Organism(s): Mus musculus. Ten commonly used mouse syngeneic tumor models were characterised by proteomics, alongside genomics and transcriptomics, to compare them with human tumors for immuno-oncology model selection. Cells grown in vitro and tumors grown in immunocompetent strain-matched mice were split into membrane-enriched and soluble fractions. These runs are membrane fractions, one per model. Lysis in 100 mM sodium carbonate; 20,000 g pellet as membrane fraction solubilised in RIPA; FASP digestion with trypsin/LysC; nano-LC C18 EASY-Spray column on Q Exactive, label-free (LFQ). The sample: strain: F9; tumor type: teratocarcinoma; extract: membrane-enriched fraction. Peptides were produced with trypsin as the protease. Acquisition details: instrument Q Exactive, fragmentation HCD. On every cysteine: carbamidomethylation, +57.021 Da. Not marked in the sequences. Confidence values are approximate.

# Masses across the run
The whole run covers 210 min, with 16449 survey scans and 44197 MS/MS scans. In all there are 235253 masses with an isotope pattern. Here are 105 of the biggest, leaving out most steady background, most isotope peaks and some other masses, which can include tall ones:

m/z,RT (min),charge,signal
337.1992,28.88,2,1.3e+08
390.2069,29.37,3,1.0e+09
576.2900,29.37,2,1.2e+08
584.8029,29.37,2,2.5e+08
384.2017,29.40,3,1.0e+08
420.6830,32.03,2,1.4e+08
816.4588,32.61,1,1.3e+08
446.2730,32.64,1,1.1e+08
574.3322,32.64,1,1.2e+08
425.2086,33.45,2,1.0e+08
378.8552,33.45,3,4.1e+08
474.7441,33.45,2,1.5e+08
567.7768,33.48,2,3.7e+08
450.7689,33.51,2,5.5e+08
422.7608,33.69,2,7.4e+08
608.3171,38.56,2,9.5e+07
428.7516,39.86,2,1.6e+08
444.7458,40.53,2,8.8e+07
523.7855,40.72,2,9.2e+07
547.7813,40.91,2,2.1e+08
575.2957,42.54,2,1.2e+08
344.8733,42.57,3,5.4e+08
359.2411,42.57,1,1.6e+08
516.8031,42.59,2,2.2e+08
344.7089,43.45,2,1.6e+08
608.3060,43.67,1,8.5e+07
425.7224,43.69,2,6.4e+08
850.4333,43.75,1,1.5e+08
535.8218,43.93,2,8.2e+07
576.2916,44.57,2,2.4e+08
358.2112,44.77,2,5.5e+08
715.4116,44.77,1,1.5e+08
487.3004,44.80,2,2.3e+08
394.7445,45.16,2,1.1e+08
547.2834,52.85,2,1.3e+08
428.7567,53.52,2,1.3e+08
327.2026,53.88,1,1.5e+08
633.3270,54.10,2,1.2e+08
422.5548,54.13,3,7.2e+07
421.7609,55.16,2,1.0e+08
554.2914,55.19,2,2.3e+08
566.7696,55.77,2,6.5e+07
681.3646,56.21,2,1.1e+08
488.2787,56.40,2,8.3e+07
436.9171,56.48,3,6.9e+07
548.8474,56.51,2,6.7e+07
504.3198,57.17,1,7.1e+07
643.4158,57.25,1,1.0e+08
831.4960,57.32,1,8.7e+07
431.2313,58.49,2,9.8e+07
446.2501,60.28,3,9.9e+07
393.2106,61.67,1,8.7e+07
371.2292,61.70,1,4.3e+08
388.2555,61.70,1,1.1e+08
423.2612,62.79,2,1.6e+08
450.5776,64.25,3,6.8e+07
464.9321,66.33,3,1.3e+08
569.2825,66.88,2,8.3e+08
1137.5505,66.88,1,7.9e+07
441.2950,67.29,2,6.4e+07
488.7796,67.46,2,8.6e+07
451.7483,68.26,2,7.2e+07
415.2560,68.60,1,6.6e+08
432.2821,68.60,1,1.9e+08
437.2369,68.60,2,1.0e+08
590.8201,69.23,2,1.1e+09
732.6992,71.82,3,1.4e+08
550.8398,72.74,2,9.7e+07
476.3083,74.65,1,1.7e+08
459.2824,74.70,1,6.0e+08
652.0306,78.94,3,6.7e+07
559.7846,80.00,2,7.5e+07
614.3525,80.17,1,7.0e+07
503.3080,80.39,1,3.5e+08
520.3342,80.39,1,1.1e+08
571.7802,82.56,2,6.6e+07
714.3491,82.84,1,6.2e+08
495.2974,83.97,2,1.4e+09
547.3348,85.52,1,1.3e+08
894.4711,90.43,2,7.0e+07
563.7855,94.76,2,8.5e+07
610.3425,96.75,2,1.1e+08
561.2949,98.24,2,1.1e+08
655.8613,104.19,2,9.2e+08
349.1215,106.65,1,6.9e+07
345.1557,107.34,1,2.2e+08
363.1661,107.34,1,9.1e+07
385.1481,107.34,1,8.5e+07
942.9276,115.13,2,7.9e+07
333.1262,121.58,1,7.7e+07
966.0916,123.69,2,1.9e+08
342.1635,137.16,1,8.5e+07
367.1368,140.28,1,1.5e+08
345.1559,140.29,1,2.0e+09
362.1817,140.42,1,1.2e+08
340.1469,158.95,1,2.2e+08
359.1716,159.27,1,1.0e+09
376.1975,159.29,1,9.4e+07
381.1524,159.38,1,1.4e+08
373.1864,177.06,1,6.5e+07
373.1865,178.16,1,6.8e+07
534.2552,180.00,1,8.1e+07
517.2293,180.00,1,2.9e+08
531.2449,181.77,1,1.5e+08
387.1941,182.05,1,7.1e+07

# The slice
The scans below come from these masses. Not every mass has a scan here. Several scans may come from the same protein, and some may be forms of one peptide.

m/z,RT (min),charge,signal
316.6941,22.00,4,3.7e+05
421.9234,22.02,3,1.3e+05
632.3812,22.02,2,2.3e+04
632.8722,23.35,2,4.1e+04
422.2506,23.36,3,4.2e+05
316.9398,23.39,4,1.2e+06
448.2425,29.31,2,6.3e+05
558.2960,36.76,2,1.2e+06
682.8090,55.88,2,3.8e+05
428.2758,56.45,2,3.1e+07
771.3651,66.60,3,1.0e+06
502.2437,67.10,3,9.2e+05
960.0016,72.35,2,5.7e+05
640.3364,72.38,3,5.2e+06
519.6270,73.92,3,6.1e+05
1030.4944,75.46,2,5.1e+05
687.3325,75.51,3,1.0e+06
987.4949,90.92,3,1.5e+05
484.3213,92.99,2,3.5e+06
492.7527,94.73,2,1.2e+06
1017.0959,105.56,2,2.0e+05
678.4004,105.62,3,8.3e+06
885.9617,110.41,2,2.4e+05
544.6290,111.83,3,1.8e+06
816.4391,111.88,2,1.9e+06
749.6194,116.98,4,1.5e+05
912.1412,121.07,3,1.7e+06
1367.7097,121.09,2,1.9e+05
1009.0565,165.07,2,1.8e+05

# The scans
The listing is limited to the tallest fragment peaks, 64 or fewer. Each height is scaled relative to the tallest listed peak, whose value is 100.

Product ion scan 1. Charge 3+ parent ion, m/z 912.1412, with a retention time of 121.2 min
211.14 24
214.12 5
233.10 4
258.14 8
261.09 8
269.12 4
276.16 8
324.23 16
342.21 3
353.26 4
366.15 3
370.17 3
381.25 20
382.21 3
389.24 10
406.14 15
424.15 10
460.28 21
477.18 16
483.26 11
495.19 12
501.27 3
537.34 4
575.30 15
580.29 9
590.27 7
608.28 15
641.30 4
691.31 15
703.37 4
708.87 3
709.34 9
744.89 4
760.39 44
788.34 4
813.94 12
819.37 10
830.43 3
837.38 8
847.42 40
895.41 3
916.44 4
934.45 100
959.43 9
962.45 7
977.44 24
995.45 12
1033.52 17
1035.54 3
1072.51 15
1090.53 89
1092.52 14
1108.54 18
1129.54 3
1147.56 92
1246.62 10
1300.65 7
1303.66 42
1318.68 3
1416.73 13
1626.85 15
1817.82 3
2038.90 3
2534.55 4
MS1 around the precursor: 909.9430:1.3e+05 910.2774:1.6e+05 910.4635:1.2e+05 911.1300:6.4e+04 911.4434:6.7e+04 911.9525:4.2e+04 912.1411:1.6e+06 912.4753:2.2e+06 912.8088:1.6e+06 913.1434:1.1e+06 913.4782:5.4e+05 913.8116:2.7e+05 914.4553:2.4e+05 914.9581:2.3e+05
Interpretation: EMYALTQGTIPIIGVGGVSSGQDALEK
Confidence: confident
Close rivals: -
Source protein: Dihydroorotate dehydrogenase (quinone), mitochondrial (Dhodh, O35435)
Peak identities: {"211.14": "int IP", "214.12": "int GVG", "233.10": "a(2)", "258.14": "y(2)-H2O", "261.09": "b(2)", "276.16": "y(2)", "324.23": "int IPI", "366.15": "int MYA", "381.25": "int PIIG", "389.24": "y(3)", "406.14": "b(3)-H2O", "424.15": "b(3)", "460.28": "y(4)", "477.18": "b(4)-H2O", "495.19": "b(4)", "537.34": "int PIIGVG", "575.30": "y(5)", "590.27": "b(5)-H2O", "608.28": "b(5)", "691.31": "b(6)-H2O", "703.37": "y(6)", "708.87": "y(15)++", "709.34": "b(6)", "760.39": "y(7)", "813.94": "y(17)++", "819.37": "b(7)-H2O", "837.38": "b(7)", "847.42": "y(8)", "916.44": "y(9)-H2O", "934.45": "y(9)", "977.44": "b(9)-H2O", "995.45": "b(9)", "1033.52": "y(10)", "1072.51": "y(11)-H2O", "1090.53": "y(11)", "1108.54": "b(10)", "1129.54": "y(12)-H2O", "1147.56": "y(12)", "1246.62": "y(13)", "1300.65": "b(12)-H2O", "1303.66": "y(14)", "1318.68": "b(12)", "1416.73": "y(15)", "1626.85": "y(17)"}

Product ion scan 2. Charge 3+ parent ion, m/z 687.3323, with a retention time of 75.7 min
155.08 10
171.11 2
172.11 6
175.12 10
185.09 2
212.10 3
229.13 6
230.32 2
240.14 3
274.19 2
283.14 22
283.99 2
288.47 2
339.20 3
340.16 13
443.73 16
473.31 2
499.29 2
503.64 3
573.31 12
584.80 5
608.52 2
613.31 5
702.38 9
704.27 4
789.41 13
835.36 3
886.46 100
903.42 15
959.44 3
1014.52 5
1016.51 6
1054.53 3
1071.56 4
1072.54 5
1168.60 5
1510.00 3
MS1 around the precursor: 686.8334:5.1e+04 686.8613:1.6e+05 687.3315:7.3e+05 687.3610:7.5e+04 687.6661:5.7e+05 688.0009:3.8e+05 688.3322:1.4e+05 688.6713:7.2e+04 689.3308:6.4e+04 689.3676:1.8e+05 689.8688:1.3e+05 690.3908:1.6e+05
Interpretation: TTCSSGGALGPGQPSEGLLDR
Confidence: probable
Close rivals: -
Source protein: CKLF-like MARVEL transmembrane domain-containing protein 7 (Cmtm7, Q9ESD6)
Peak identities: {"155.08": "int GP", "171.11": "int LG", "175.12": "y(1)", "185.09": "b(2)-H2O", "212.10": "int GPG", "283.14": "int PGQ", "339.20": "int ALGP", "340.16": "int GPGQ", "443.73": "y(8)++", "499.29": "y(4)-NH3", "584.80": "y(11)++", "613.31": "y(12)++", "702.38": "y(6)", "704.27": "b(8)-H2O", "789.41": "y(7)", "835.36": "b(9)", "886.46": "y(8)", "1014.52": "y(9)", "1054.53": "y(10)-NH3", "1071.56": "y(10)", "1168.60": "y(11)"}

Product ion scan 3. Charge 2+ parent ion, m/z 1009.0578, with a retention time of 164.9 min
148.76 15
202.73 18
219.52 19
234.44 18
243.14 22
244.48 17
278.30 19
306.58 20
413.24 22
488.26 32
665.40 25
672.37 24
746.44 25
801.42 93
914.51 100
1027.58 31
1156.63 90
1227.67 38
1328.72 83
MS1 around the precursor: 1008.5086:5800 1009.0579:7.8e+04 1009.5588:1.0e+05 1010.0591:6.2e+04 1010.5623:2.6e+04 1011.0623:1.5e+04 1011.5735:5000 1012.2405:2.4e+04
Interpretation: not identified

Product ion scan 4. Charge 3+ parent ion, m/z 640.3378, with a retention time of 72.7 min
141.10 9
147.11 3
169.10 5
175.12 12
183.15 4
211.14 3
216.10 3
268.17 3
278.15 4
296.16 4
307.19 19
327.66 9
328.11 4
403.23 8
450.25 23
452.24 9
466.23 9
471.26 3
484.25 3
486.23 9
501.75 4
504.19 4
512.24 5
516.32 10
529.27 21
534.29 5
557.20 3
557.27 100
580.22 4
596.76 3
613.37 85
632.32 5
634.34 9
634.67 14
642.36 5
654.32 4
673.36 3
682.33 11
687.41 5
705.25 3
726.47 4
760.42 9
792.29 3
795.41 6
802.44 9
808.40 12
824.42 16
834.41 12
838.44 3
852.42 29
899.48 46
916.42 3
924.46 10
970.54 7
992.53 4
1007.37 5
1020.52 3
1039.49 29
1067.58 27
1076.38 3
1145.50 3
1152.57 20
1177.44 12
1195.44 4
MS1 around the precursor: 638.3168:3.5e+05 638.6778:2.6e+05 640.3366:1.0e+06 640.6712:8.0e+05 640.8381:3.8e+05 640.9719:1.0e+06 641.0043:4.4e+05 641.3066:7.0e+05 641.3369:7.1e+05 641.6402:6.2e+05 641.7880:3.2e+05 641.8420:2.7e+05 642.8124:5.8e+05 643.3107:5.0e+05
Interpretation: REEAAPPTPAPDDLAQLK
Confidence: probable
Close rivals: -
Source protein: Protein LYRIC (Mtdh, Q80WJ7)
Peak identities: {"141.10": "int AP-CO", "147.11": "y(1)", "169.10": "int AP", "278.15": "int PPT-H2O", "296.16": "int PPT", "327.66": "b(6)++", "328.11": "int PDD", "450.25": "y(8)++", "466.23": "b(9)-H2O++", "486.23": "b(4)", "501.75": "b(10)-H2O++", "512.24": "int PDDLA", "529.27": "a(5)", "534.29": "y(10)++", "557.27": "b(5)", "634.34": "parent-H2O+++", "634.67": "parent-NH3+++", "654.32": "b(6)", "673.36": "y(13)-NH3++", "687.41": "y(6)", "802.44": "y(7)", "824.42": "a(8)", "834.41": "b(8)-H2O", "852.42": "b(8)", "899.48": "y(8)", "1020.52": "b(10)", "1067.58": "y(10)"}
Probable second peptide in the scan: SQSSHSYDDSTLPLIDR, charge 3, m/z 640.97; its peaks: y(1) 175.12, b(2) 216.10, y(3) 403.23, y(4) 516.32, y(5) 613.37, b(9) 1007.37

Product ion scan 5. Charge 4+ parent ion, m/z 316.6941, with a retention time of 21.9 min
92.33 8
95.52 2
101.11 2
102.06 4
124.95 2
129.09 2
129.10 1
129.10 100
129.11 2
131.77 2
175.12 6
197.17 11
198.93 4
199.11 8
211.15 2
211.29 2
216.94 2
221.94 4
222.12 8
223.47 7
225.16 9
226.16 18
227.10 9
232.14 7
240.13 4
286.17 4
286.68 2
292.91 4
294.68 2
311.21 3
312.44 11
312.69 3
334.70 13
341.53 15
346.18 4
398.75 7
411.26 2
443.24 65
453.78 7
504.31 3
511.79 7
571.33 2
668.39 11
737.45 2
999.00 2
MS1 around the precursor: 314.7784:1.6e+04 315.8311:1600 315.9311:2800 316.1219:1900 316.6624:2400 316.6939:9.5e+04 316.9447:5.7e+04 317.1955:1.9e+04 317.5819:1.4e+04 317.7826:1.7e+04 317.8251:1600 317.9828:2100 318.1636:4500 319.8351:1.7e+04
Interpretation: KLPEKPKPNGR
Confidence: confident
Close rivals: -
Source protein: Protein LYRIC (Mtdh, Q80WJ7)
Peak identities: {"101.11": "a(1)", "102.06": "E immonium", "129.11": "R immonium", "175.12": "y(1)", "199.11": "int PE-CO", "211.15": "int LP", "222.12": "y(4)++", "223.47": "y(6)+++", "225.16": "b(2)-NH3", "226.16": "int KP", "227.10": "int PE", "232.14": "y(2)", "286.17": "y(5)++", "312.44": "parent-NH3++++", "312.69": "parent-NH3++++ M+1", "334.70": "y(6)++", "341.53": "y(9)+++", "346.18": "y(3)", "398.75": "y(7)++", "411.26": "b(7)++", "443.24": "y(4)", "511.79": "y(9)++", "571.33": "y(5)", "668.39": "y(6)"}

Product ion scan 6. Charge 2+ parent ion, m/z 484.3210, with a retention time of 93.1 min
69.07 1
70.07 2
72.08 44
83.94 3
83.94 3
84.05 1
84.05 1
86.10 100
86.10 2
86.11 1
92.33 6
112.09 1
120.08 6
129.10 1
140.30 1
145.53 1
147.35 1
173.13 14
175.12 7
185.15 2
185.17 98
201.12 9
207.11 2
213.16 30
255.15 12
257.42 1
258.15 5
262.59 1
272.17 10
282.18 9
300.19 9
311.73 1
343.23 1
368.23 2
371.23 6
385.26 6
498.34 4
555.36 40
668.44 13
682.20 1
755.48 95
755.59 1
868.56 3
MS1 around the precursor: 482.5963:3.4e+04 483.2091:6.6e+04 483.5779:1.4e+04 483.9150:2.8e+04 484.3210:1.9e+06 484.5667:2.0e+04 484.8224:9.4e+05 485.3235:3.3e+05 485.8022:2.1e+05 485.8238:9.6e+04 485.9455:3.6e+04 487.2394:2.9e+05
Interpretation: VISLGLLPR
Confidence: confident
Close rivals: -
Source protein: Dihydroorotate dehydrogenase (quinone), mitochondrial (Dhodh, O35435)
Peak identities: {"70.07": "P immonium", "72.08": "V immonium", "86.10": "L/I immonium", "112.09": "R-NH3 immonium", "173.13": "int IS-CO", "175.12": "y(1)", "185.17": "a(2)", "201.12": "int IS", "213.16": "b(2)", "255.15": "y(2)-NH3", "258.15": "int SLG", "272.17": "y(2)", "282.18": "b(3)-H2O", "300.19": "b(3)", "368.23": "y(3)-NH3", "371.23": "int ISLG", "385.26": "y(3)", "498.34": "y(4)", "555.36": "y(5)", "668.44": "y(6)", "755.48": "y(7)", "868.56": "y(8)"}

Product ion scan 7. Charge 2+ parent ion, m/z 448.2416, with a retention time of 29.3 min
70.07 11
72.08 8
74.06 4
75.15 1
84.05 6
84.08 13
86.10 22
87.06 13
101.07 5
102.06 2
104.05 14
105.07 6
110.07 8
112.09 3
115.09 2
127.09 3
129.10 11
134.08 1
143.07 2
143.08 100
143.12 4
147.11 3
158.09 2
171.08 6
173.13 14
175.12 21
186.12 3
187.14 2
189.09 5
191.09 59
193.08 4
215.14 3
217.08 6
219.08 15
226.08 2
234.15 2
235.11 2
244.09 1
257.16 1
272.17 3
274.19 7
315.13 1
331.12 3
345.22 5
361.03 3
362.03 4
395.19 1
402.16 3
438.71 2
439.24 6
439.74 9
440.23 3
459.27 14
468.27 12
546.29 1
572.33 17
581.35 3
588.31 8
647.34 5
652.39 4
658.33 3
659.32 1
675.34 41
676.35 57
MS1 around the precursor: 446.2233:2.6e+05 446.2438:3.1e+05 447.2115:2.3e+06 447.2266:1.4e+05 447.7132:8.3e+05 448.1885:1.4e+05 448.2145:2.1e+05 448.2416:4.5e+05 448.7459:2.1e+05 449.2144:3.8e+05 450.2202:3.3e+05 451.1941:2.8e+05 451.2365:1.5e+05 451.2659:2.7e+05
Interpretation: QDALGHVR
Confidence: confident
Close rivals: -
Source protein: 1-acyl-sn-glycerol-3-phosphate acyltransferase epsilon (Agpat5, Q9D1E8)
Peak identities: {"72.08": "V immonium", "84.05": "Q-NH3 immonium", "86.10": "L/I immonium", "101.07": "a(1)", "110.07": "H immonium", "112.09": "R-NH3 immonium", "158.09": "y(1)-NH3", "175.12": "y(1)", "226.08": "b(2)-H2O", "244.09": "b(2)", "257.16": "y(2)-NH3", "274.19": "y(2)", "315.13": "b(3)", "439.24": "parent-H2O++", "468.27": "y(4)", "581.35": "y(5)", "652.39": "y(6)"}
Probable second peptide in the scan: SMSENAVR, charge 2, m/z 447.21; its peaks: b(2) 219.08, y(3) 345.22, y(4) 459.27, y(5) 588.31, y(6) 675.34

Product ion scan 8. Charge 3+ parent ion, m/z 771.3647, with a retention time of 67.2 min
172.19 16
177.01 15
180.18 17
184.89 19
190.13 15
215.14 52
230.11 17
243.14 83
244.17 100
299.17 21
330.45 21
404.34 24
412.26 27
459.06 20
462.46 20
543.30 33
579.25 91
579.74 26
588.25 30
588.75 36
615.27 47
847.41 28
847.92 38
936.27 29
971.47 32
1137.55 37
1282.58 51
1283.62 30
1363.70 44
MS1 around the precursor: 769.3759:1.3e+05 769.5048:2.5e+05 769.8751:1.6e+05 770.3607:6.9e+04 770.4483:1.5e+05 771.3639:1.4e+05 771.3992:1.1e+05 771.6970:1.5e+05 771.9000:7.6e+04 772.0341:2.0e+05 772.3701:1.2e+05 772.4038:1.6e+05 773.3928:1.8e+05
Interpretation: LEESCSGSVSSTYSHSALSVPK
Confidence: possible
Close rivals: -
Source protein: Transcriptional regulator ATRX (Atrx, Q61687), if the peptide is right
Peak identities: {"215.14": "a(2)", "243.14": "b(2)", "244.17": "y(2)", "412.26": "y(4)-H2O", "847.41": "y(17)++", "1363.70": "y(13)"}

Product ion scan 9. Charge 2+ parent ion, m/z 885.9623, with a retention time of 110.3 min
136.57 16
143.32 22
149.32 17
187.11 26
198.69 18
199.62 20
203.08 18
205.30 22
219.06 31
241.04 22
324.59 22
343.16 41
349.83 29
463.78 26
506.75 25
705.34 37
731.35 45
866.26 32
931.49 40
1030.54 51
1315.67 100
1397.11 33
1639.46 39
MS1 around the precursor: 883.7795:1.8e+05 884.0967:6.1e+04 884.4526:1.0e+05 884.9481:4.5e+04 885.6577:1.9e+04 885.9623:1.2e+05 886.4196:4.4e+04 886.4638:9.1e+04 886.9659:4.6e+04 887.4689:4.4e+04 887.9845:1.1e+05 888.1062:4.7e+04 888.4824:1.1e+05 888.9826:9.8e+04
Interpretation: VQDLEAAQALAQSDRR
Confidence: possible
Close rivals: -
Source protein: Unconventional myosin-Vb (Myo5b, P21271), if the peptide is right
Peak identities: {"343.16": "b(3)", "1315.67": "y(12)"}

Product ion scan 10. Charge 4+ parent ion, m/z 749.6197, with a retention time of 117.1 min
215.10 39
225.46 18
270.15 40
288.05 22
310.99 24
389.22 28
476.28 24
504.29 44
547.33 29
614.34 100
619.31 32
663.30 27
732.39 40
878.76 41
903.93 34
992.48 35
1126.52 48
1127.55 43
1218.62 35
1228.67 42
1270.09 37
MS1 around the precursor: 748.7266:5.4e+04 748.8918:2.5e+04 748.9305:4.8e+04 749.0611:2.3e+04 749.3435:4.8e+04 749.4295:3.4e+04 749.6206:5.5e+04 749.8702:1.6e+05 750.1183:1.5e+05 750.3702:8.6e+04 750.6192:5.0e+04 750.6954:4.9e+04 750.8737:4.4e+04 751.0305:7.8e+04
Interpretation: VDFPTAIGVVLERDDGSTMMEIDGDKGK
Confidence: probable
Close rivals: -
Source protein: Actin-like protein 6A (Actl6a, Q9Z2N8)
Peak identities: {"215.10": "b(2)", "270.15": "int PTA", "504.29": "y(5)", "619.31": "y(6)", "732.39": "y(7)", "878.76": "y(25)+++", "992.48": "y(9)", "1126.52": "y(21)++"}

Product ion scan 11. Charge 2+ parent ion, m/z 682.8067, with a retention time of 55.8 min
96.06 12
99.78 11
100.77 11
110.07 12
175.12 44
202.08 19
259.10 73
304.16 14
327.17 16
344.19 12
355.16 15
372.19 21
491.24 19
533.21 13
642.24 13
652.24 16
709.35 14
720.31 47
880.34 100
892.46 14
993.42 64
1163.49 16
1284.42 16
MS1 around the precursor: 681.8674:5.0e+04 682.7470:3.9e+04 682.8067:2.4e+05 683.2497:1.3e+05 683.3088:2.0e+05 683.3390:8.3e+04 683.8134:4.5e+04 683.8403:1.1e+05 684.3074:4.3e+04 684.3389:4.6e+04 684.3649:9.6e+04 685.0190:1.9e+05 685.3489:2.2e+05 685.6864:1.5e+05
Interpretation: SNGLICGGN(+0.98)GVCR
Confidence: probable
Close rivals: -
Source protein: Integrin beta-1 (Itgb1, P09055)
Peak identities: {"175.12": "y(1)", "202.08": "b(2)", "259.10": "b(3)", "344.19": "a(4)", "355.16": "b(4)-NH3", "372.19": "b(4)", "491.24": "y(4)", "720.31": "y(7)", "880.34": "y(8)", "993.42": "y(9)"}

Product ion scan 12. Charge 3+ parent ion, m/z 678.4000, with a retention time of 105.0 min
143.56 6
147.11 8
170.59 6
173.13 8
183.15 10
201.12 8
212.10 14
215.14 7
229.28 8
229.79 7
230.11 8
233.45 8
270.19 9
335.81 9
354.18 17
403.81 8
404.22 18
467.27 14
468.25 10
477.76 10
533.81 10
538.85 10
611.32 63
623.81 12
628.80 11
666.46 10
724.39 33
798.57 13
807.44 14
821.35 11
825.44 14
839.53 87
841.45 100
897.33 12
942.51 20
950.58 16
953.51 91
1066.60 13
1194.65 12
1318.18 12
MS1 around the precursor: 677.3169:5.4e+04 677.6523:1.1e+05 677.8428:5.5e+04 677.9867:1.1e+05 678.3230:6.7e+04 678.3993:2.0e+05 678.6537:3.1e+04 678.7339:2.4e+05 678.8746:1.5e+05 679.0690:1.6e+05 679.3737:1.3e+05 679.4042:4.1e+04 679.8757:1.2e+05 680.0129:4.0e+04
Interpretation: LRPEDITQIQPQQLLLK
Confidence: confident
Close rivals: -
Source protein: Integrin beta-1 (Itgb1, P09055)
Peak identities: {"147.11": "y(1)", "212.10": "int TQ-H2O", "230.11": "int TQ", "270.19": "b(2)", "354.18": "int QPQ", "404.22": "b(7)-H2O++", "468.25": "b(8)-H2O++", "611.32": "b(5)", "724.39": "b(6)", "807.44": "b(7)-H2O", "825.44": "b(7)", "839.53": "y(7)", "950.58": "y(8)-NH3", "953.51": "b(8)", "1066.60": "b(9)", "1194.65": "b(10)"}

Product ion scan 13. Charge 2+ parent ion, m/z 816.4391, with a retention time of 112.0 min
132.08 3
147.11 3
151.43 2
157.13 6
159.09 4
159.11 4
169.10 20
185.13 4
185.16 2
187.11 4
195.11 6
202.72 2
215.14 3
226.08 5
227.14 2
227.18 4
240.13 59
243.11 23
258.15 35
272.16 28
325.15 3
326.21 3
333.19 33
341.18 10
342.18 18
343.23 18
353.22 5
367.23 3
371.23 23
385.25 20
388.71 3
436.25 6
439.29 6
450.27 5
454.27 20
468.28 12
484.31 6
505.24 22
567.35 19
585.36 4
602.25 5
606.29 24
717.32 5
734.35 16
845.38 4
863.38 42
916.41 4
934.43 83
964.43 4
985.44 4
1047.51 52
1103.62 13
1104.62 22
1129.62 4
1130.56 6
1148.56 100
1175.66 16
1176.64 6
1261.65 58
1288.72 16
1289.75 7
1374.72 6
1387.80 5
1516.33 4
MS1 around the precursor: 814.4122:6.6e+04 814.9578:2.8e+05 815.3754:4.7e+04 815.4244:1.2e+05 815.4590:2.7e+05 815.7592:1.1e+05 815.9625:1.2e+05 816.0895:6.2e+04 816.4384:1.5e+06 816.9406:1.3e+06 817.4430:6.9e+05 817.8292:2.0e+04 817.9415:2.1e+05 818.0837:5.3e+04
Interpretation: VSALLTPAEQTSTWK
Confidence: confident
Close rivals: -
Source protein: Apolipoprotein B-100 (Apob, E9Q414)
Peak identities: {"147.11": "y(1)", "157.13": "int AL-CO", "159.09": "W immonium", "159.11": "a(2)", "169.10": "b(2)-H2O", "185.13": "int AL", "187.11": "b(2)", "215.14": "int LT", "227.18": "int LL", "240.13": "b(3)-H2O", "258.15": "b(3)", "272.16": "int SAL", "333.19": "y(2)", "343.23": "a(4)", "353.22": "b(4)-H2O", "371.23": "b(4)", "385.25": "int SALL", "484.31": "b(5)", "567.35": "b(6)-H2O", "585.36": "b(6)", "1047.51": "y(9)", "1130.56": "y(10)-H2O", "1148.56": "y(10)", "1261.65": "y(11)", "1374.72": "y(12)"}

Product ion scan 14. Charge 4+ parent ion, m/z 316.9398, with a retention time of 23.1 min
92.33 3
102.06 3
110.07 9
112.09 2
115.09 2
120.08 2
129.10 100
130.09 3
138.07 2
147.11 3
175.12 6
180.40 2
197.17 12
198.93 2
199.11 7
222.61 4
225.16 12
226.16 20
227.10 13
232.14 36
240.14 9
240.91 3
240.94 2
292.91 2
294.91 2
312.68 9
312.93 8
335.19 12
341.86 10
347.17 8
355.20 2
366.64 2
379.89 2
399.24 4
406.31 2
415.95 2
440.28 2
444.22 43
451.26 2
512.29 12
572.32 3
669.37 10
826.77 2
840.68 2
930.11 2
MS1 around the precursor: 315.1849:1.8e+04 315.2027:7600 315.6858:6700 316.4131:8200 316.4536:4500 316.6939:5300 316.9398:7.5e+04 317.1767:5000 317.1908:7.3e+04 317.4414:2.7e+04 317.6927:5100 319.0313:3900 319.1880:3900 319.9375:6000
Relative to scan 5, the neutral mass is about 0.98 Da heavier. Shared peaks include scan 5's y(1) and y(2). Shifted by that mass, divided by the ion's charge: scan 5's y(3) to 347.17, y(4) to 444.22, y(4)++ to 222.61, y(5) to 572.32, y(6) to 669.37.
Interpretation: KLPEKPKPN(+0.98)GR
Confidence: confident
Close rivals: -
Source protein: Protein LYRIC (Mtdh, Q80WJ7)
Peak identities: {"102.06": "E immonium", "112.09": "R-NH3 immonium", "175.12": "y(1)", "199.11": "int PE-CO", "222.61": "y(4)++", "225.16": "b(2)-NH3", "226.16": "int KP", "227.10": "int PE", "232.14": "y(2)", "312.68": "parent-NH3++++", "312.93": "parent-NH3++++ M+1", "335.19": "y(6)++", "341.86": "y(9)+++", "347.17": "y(3)", "355.20": "int PEK", "399.24": "y(7)++", "444.22": "y(4)", "451.26": "b(4)-NH3", "512.29": "y(9)++", "572.32": "y(5)", "669.37": "y(6)"}

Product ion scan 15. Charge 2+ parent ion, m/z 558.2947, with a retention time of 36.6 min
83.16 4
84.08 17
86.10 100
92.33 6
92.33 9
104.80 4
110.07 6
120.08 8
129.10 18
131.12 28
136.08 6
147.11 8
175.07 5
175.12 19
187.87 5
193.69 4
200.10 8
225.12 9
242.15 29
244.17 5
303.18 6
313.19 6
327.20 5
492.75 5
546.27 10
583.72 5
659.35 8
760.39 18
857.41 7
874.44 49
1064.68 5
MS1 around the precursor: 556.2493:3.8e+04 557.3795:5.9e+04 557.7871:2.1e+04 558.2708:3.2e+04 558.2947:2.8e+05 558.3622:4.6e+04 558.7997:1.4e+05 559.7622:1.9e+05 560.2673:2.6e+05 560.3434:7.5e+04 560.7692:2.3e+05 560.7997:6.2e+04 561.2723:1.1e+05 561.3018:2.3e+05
Interpretation: LQNTLNEQR
Confidence: confident
Close rivals: -
Source protein: Nuclear mitotic apparatus protein 1 (Numa1, E9Q7G0)
Peak identities: {"86.10": "L/I immonium", "175.12": "y(1)", "225.12": "b(2)-NH3", "242.15": "b(2)", "303.18": "y(2)", "492.75": "y(8)-H2O++", "546.27": "y(4)", "659.35": "y(5)", "760.39": "y(6)", "857.41": "y(7)-NH3", "874.44": "y(7)"}

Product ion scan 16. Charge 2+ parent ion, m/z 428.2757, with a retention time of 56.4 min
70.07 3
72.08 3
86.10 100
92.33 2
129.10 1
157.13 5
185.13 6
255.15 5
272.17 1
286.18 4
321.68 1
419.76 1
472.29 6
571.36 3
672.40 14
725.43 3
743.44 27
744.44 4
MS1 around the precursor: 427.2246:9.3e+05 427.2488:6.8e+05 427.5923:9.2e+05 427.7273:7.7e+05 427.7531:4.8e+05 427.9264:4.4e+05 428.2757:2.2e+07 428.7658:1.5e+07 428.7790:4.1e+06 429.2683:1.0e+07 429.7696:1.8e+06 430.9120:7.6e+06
Interpretation: KGVVSIPR
Confidence: likely
Close rivals: -
Source protein: Apolipoprotein B-100 (Apob, E9Q414), if the peptide is right
Peak identities: {"70.07": "P immonium", "72.08": "V immonium", "86.10": "L/I immonium", "255.15": "y(2)-NH3", "272.17": "y(2)", "286.18": "y(5)++", "419.76": "parent-NH3++", "472.29": "y(4)", "571.36": "y(5)"}

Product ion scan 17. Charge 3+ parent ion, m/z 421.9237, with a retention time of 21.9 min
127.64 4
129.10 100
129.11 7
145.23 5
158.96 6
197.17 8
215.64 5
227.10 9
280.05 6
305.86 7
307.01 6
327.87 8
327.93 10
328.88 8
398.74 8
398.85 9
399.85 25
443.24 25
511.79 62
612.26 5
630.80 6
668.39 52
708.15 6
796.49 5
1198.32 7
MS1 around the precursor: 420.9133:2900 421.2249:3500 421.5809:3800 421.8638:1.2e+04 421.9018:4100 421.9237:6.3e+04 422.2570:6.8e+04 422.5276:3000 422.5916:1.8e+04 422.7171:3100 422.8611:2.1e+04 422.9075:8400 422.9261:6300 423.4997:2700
Same neutral mass as scan 5, at another charge and at about the same time. Shared peaks include scan 5's y(4), y(6), y(7)++ and y(9)++.
Interpretation: KLPEKPKPNGR
Confidence: probable
Close rivals: -
Source protein: Protein LYRIC (Mtdh, Q80WJ7)
Peak identities: {"398.74": "y(7)++", "443.24": "y(4)", "511.79": "y(9)++", "668.39": "y(6)", "796.49": "y(7)"}

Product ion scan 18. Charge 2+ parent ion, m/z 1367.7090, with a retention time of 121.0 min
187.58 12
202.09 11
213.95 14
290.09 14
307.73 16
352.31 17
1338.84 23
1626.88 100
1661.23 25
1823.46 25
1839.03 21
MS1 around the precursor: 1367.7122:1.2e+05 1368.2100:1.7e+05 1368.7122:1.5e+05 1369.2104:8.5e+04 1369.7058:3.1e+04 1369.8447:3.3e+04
Interpretation: EMYALTQGTIPIIGVGGVSSGQDALEK
Confidence: possible
Close rivals: -
Source protein: Dihydroorotate dehydrogenase (quinone), mitochondrial (Dhodh, O35435), if the peptide is right
Peak identities: {"1626.88": "y(17)"}

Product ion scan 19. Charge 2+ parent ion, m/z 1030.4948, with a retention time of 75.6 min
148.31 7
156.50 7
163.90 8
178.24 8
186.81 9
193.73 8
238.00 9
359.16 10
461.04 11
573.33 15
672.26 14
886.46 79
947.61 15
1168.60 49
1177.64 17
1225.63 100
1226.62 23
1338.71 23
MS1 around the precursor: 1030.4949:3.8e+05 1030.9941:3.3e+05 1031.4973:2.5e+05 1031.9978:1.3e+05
Interpretation: TTCSSGGALGPGQPSEGLLDR
Confidence: probable
Close rivals: -
Source protein: CKLF-like MARVEL transmembrane domain-containing protein 7 (Cmtm7, Q9ESD6)
Peak identities: {"573.33": "y(5)", "886.46": "y(8)", "1168.60": "y(11)", "1225.63": "y(12)", "1338.71": "y(13)"}

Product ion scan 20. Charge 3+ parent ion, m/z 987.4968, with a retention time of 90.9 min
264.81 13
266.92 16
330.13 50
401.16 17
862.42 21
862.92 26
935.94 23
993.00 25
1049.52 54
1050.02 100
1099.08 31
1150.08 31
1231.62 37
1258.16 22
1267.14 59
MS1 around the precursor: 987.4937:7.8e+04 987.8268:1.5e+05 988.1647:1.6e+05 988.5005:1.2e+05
Interpretation: VDDVAYTVLNFNSQQPNRPTSAPSSPR
Confidence: possible
Close rivals: -
Source protein: Cell adhesion molecule CEACAM1 (Ceacam1, P31809) (or a close relative), if the peptide is right
Peak identities: {"330.13": "b(3)", "862.42": "y(16)++", "862.92": "y(16)++ M+1", "993.00": "y(18)++", "1049.52": "y(19)++", "1050.02": "y(19)++ M+1", "1099.08": "y(20)++"}

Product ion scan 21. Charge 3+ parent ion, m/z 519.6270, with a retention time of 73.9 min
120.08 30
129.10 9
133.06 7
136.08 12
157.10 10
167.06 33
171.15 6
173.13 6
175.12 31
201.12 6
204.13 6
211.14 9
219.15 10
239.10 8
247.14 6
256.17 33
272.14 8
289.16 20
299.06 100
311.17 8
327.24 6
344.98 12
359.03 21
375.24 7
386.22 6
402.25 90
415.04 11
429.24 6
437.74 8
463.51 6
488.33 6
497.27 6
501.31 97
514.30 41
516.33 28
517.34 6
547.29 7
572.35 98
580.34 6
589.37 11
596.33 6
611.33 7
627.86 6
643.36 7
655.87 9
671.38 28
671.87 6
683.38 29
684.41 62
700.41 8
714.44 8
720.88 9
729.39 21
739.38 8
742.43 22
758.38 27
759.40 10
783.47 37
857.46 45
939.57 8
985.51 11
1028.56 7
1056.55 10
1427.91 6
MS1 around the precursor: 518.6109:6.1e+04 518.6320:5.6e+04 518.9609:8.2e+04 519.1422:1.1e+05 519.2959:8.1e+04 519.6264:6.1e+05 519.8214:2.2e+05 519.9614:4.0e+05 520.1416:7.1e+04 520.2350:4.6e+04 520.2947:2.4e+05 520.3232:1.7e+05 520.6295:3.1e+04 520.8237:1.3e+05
Interpretation: VFRLPEDQAVINR
Confidence: confident
Close rivals: -
Source protein: Dihydroorotate dehydrogenase (quinone), mitochondrial (Dhodh, O35435)
Peak identities: {"120.08": "F immonium", "175.12": "y(1)", "211.14": "int LP", "219.15": "a(2)", "247.14": "b(2)", "272.14": "y(2)-NH3", "289.16": "y(2)", "386.22": "b(3)-NH3", "402.25": "y(3)", "429.24": "b(7)++", "501.31": "y(4)", "516.33": "b(4)", "572.35": "y(5)", "655.87": "y(11)++", "683.38": "y(6)-NH3", "700.41": "y(6)", "720.88": "y(12)-NH3++", "729.39": "y(12)++", "742.43": "b(6)", "857.46": "b(7)", "985.51": "b(8)", "1028.56": "a(9)", "1056.55": "b(9)"}

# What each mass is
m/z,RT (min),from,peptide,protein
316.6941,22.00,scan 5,KLPEKPKPNGR,Mtdh
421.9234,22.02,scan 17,KLPEKPKPNGR,Mtdh
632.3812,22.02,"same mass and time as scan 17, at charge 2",KLPEKPKPNGR,Mtdh
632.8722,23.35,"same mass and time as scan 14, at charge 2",KLPEKPKPN(+0.98)GR,Mtdh
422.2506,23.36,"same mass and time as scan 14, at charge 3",KLPEKPKPN(+0.98)GR,Mtdh
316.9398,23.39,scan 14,KLPEKPKPN(+0.98)GR,Mtdh
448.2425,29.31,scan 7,QDALGHVR,Agpat5
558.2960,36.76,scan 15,LQNTLNEQR,Numa1
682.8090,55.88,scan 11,SNGLICGGN(+0.98)GVCR,Itgb1
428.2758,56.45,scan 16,KGVVSIPR (uncertain),"Apob, if the peptide is right"
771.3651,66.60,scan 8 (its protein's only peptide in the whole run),LEESCSGSVSSTYSHSALSVPK (uncertain),"Atrx, if the peptide is right (rests on one peptide)"
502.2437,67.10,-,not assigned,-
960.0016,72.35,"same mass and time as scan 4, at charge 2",REEAAPPTPAPDDLAQLK,Mtdh
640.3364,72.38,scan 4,REEAAPPTPAPDDLAQLK,Mtdh
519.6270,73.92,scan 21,VFRLPEDQAVINR,Dhodh
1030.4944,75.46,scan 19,TTCSSGGALGPGQPSEGLLDR,Cmtm7
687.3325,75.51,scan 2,TTCSSGGALGPGQPSEGLLDR,Cmtm7
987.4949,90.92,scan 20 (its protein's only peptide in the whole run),VDDVAYTVLNFNSQQPNRPTSAPSSPR (uncertain),"Ceacam1 (or a close relative), if the peptide is right (rests on one peptide)"
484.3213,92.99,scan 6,VISLGLLPR,Dhodh
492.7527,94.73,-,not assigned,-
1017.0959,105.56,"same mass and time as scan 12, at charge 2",LRPEDITQIQPQQLLLK,Itgb1
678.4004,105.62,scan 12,LRPEDITQIQPQQLLLK,Itgb1
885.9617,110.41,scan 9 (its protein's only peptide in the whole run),VQDLEAAQALAQSDRR (uncertain),"Myo5b, if the peptide is right (rests on one peptide)"
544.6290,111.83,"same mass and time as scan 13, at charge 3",VSALLTPAEQTSTWK,Apob
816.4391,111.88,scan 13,VSALLTPAEQTSTWK,Apob
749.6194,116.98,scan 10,VDFPTAIGVVLERDDGSTMMEIDGDKGK,Actl6a
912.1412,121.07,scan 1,EMYALTQGTIPIIGVGGVSSGQDALEK,Dhodh
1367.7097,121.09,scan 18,EMYALTQGTIPIIGVGGVSSGQDALEK (uncertain),"Dhodh, if the peptide is right"
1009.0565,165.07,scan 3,not assigned,-

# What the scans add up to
- Scans 1, 6 and 21: 3 peptides of Dihydroorotate dehydrogenase (quinone), mitochondrial (Dhodh, O35435). These scans cover residues 61-69, 133-145 and 318-344 of its 395 residues. Scan 18 may belong here too.
- Scans 4, 5, 14 and 17: 2 peptides of Protein LYRIC (Mtdh, Q80WJ7). These scans cover residues 89-106 and 120-130 of its 579 residues.
- Scans 11 and 12: 2 peptides of Integrin beta-1 (Itgb1, P09055). These scans cover residues 106-122 and 563-575 of its 798 residues.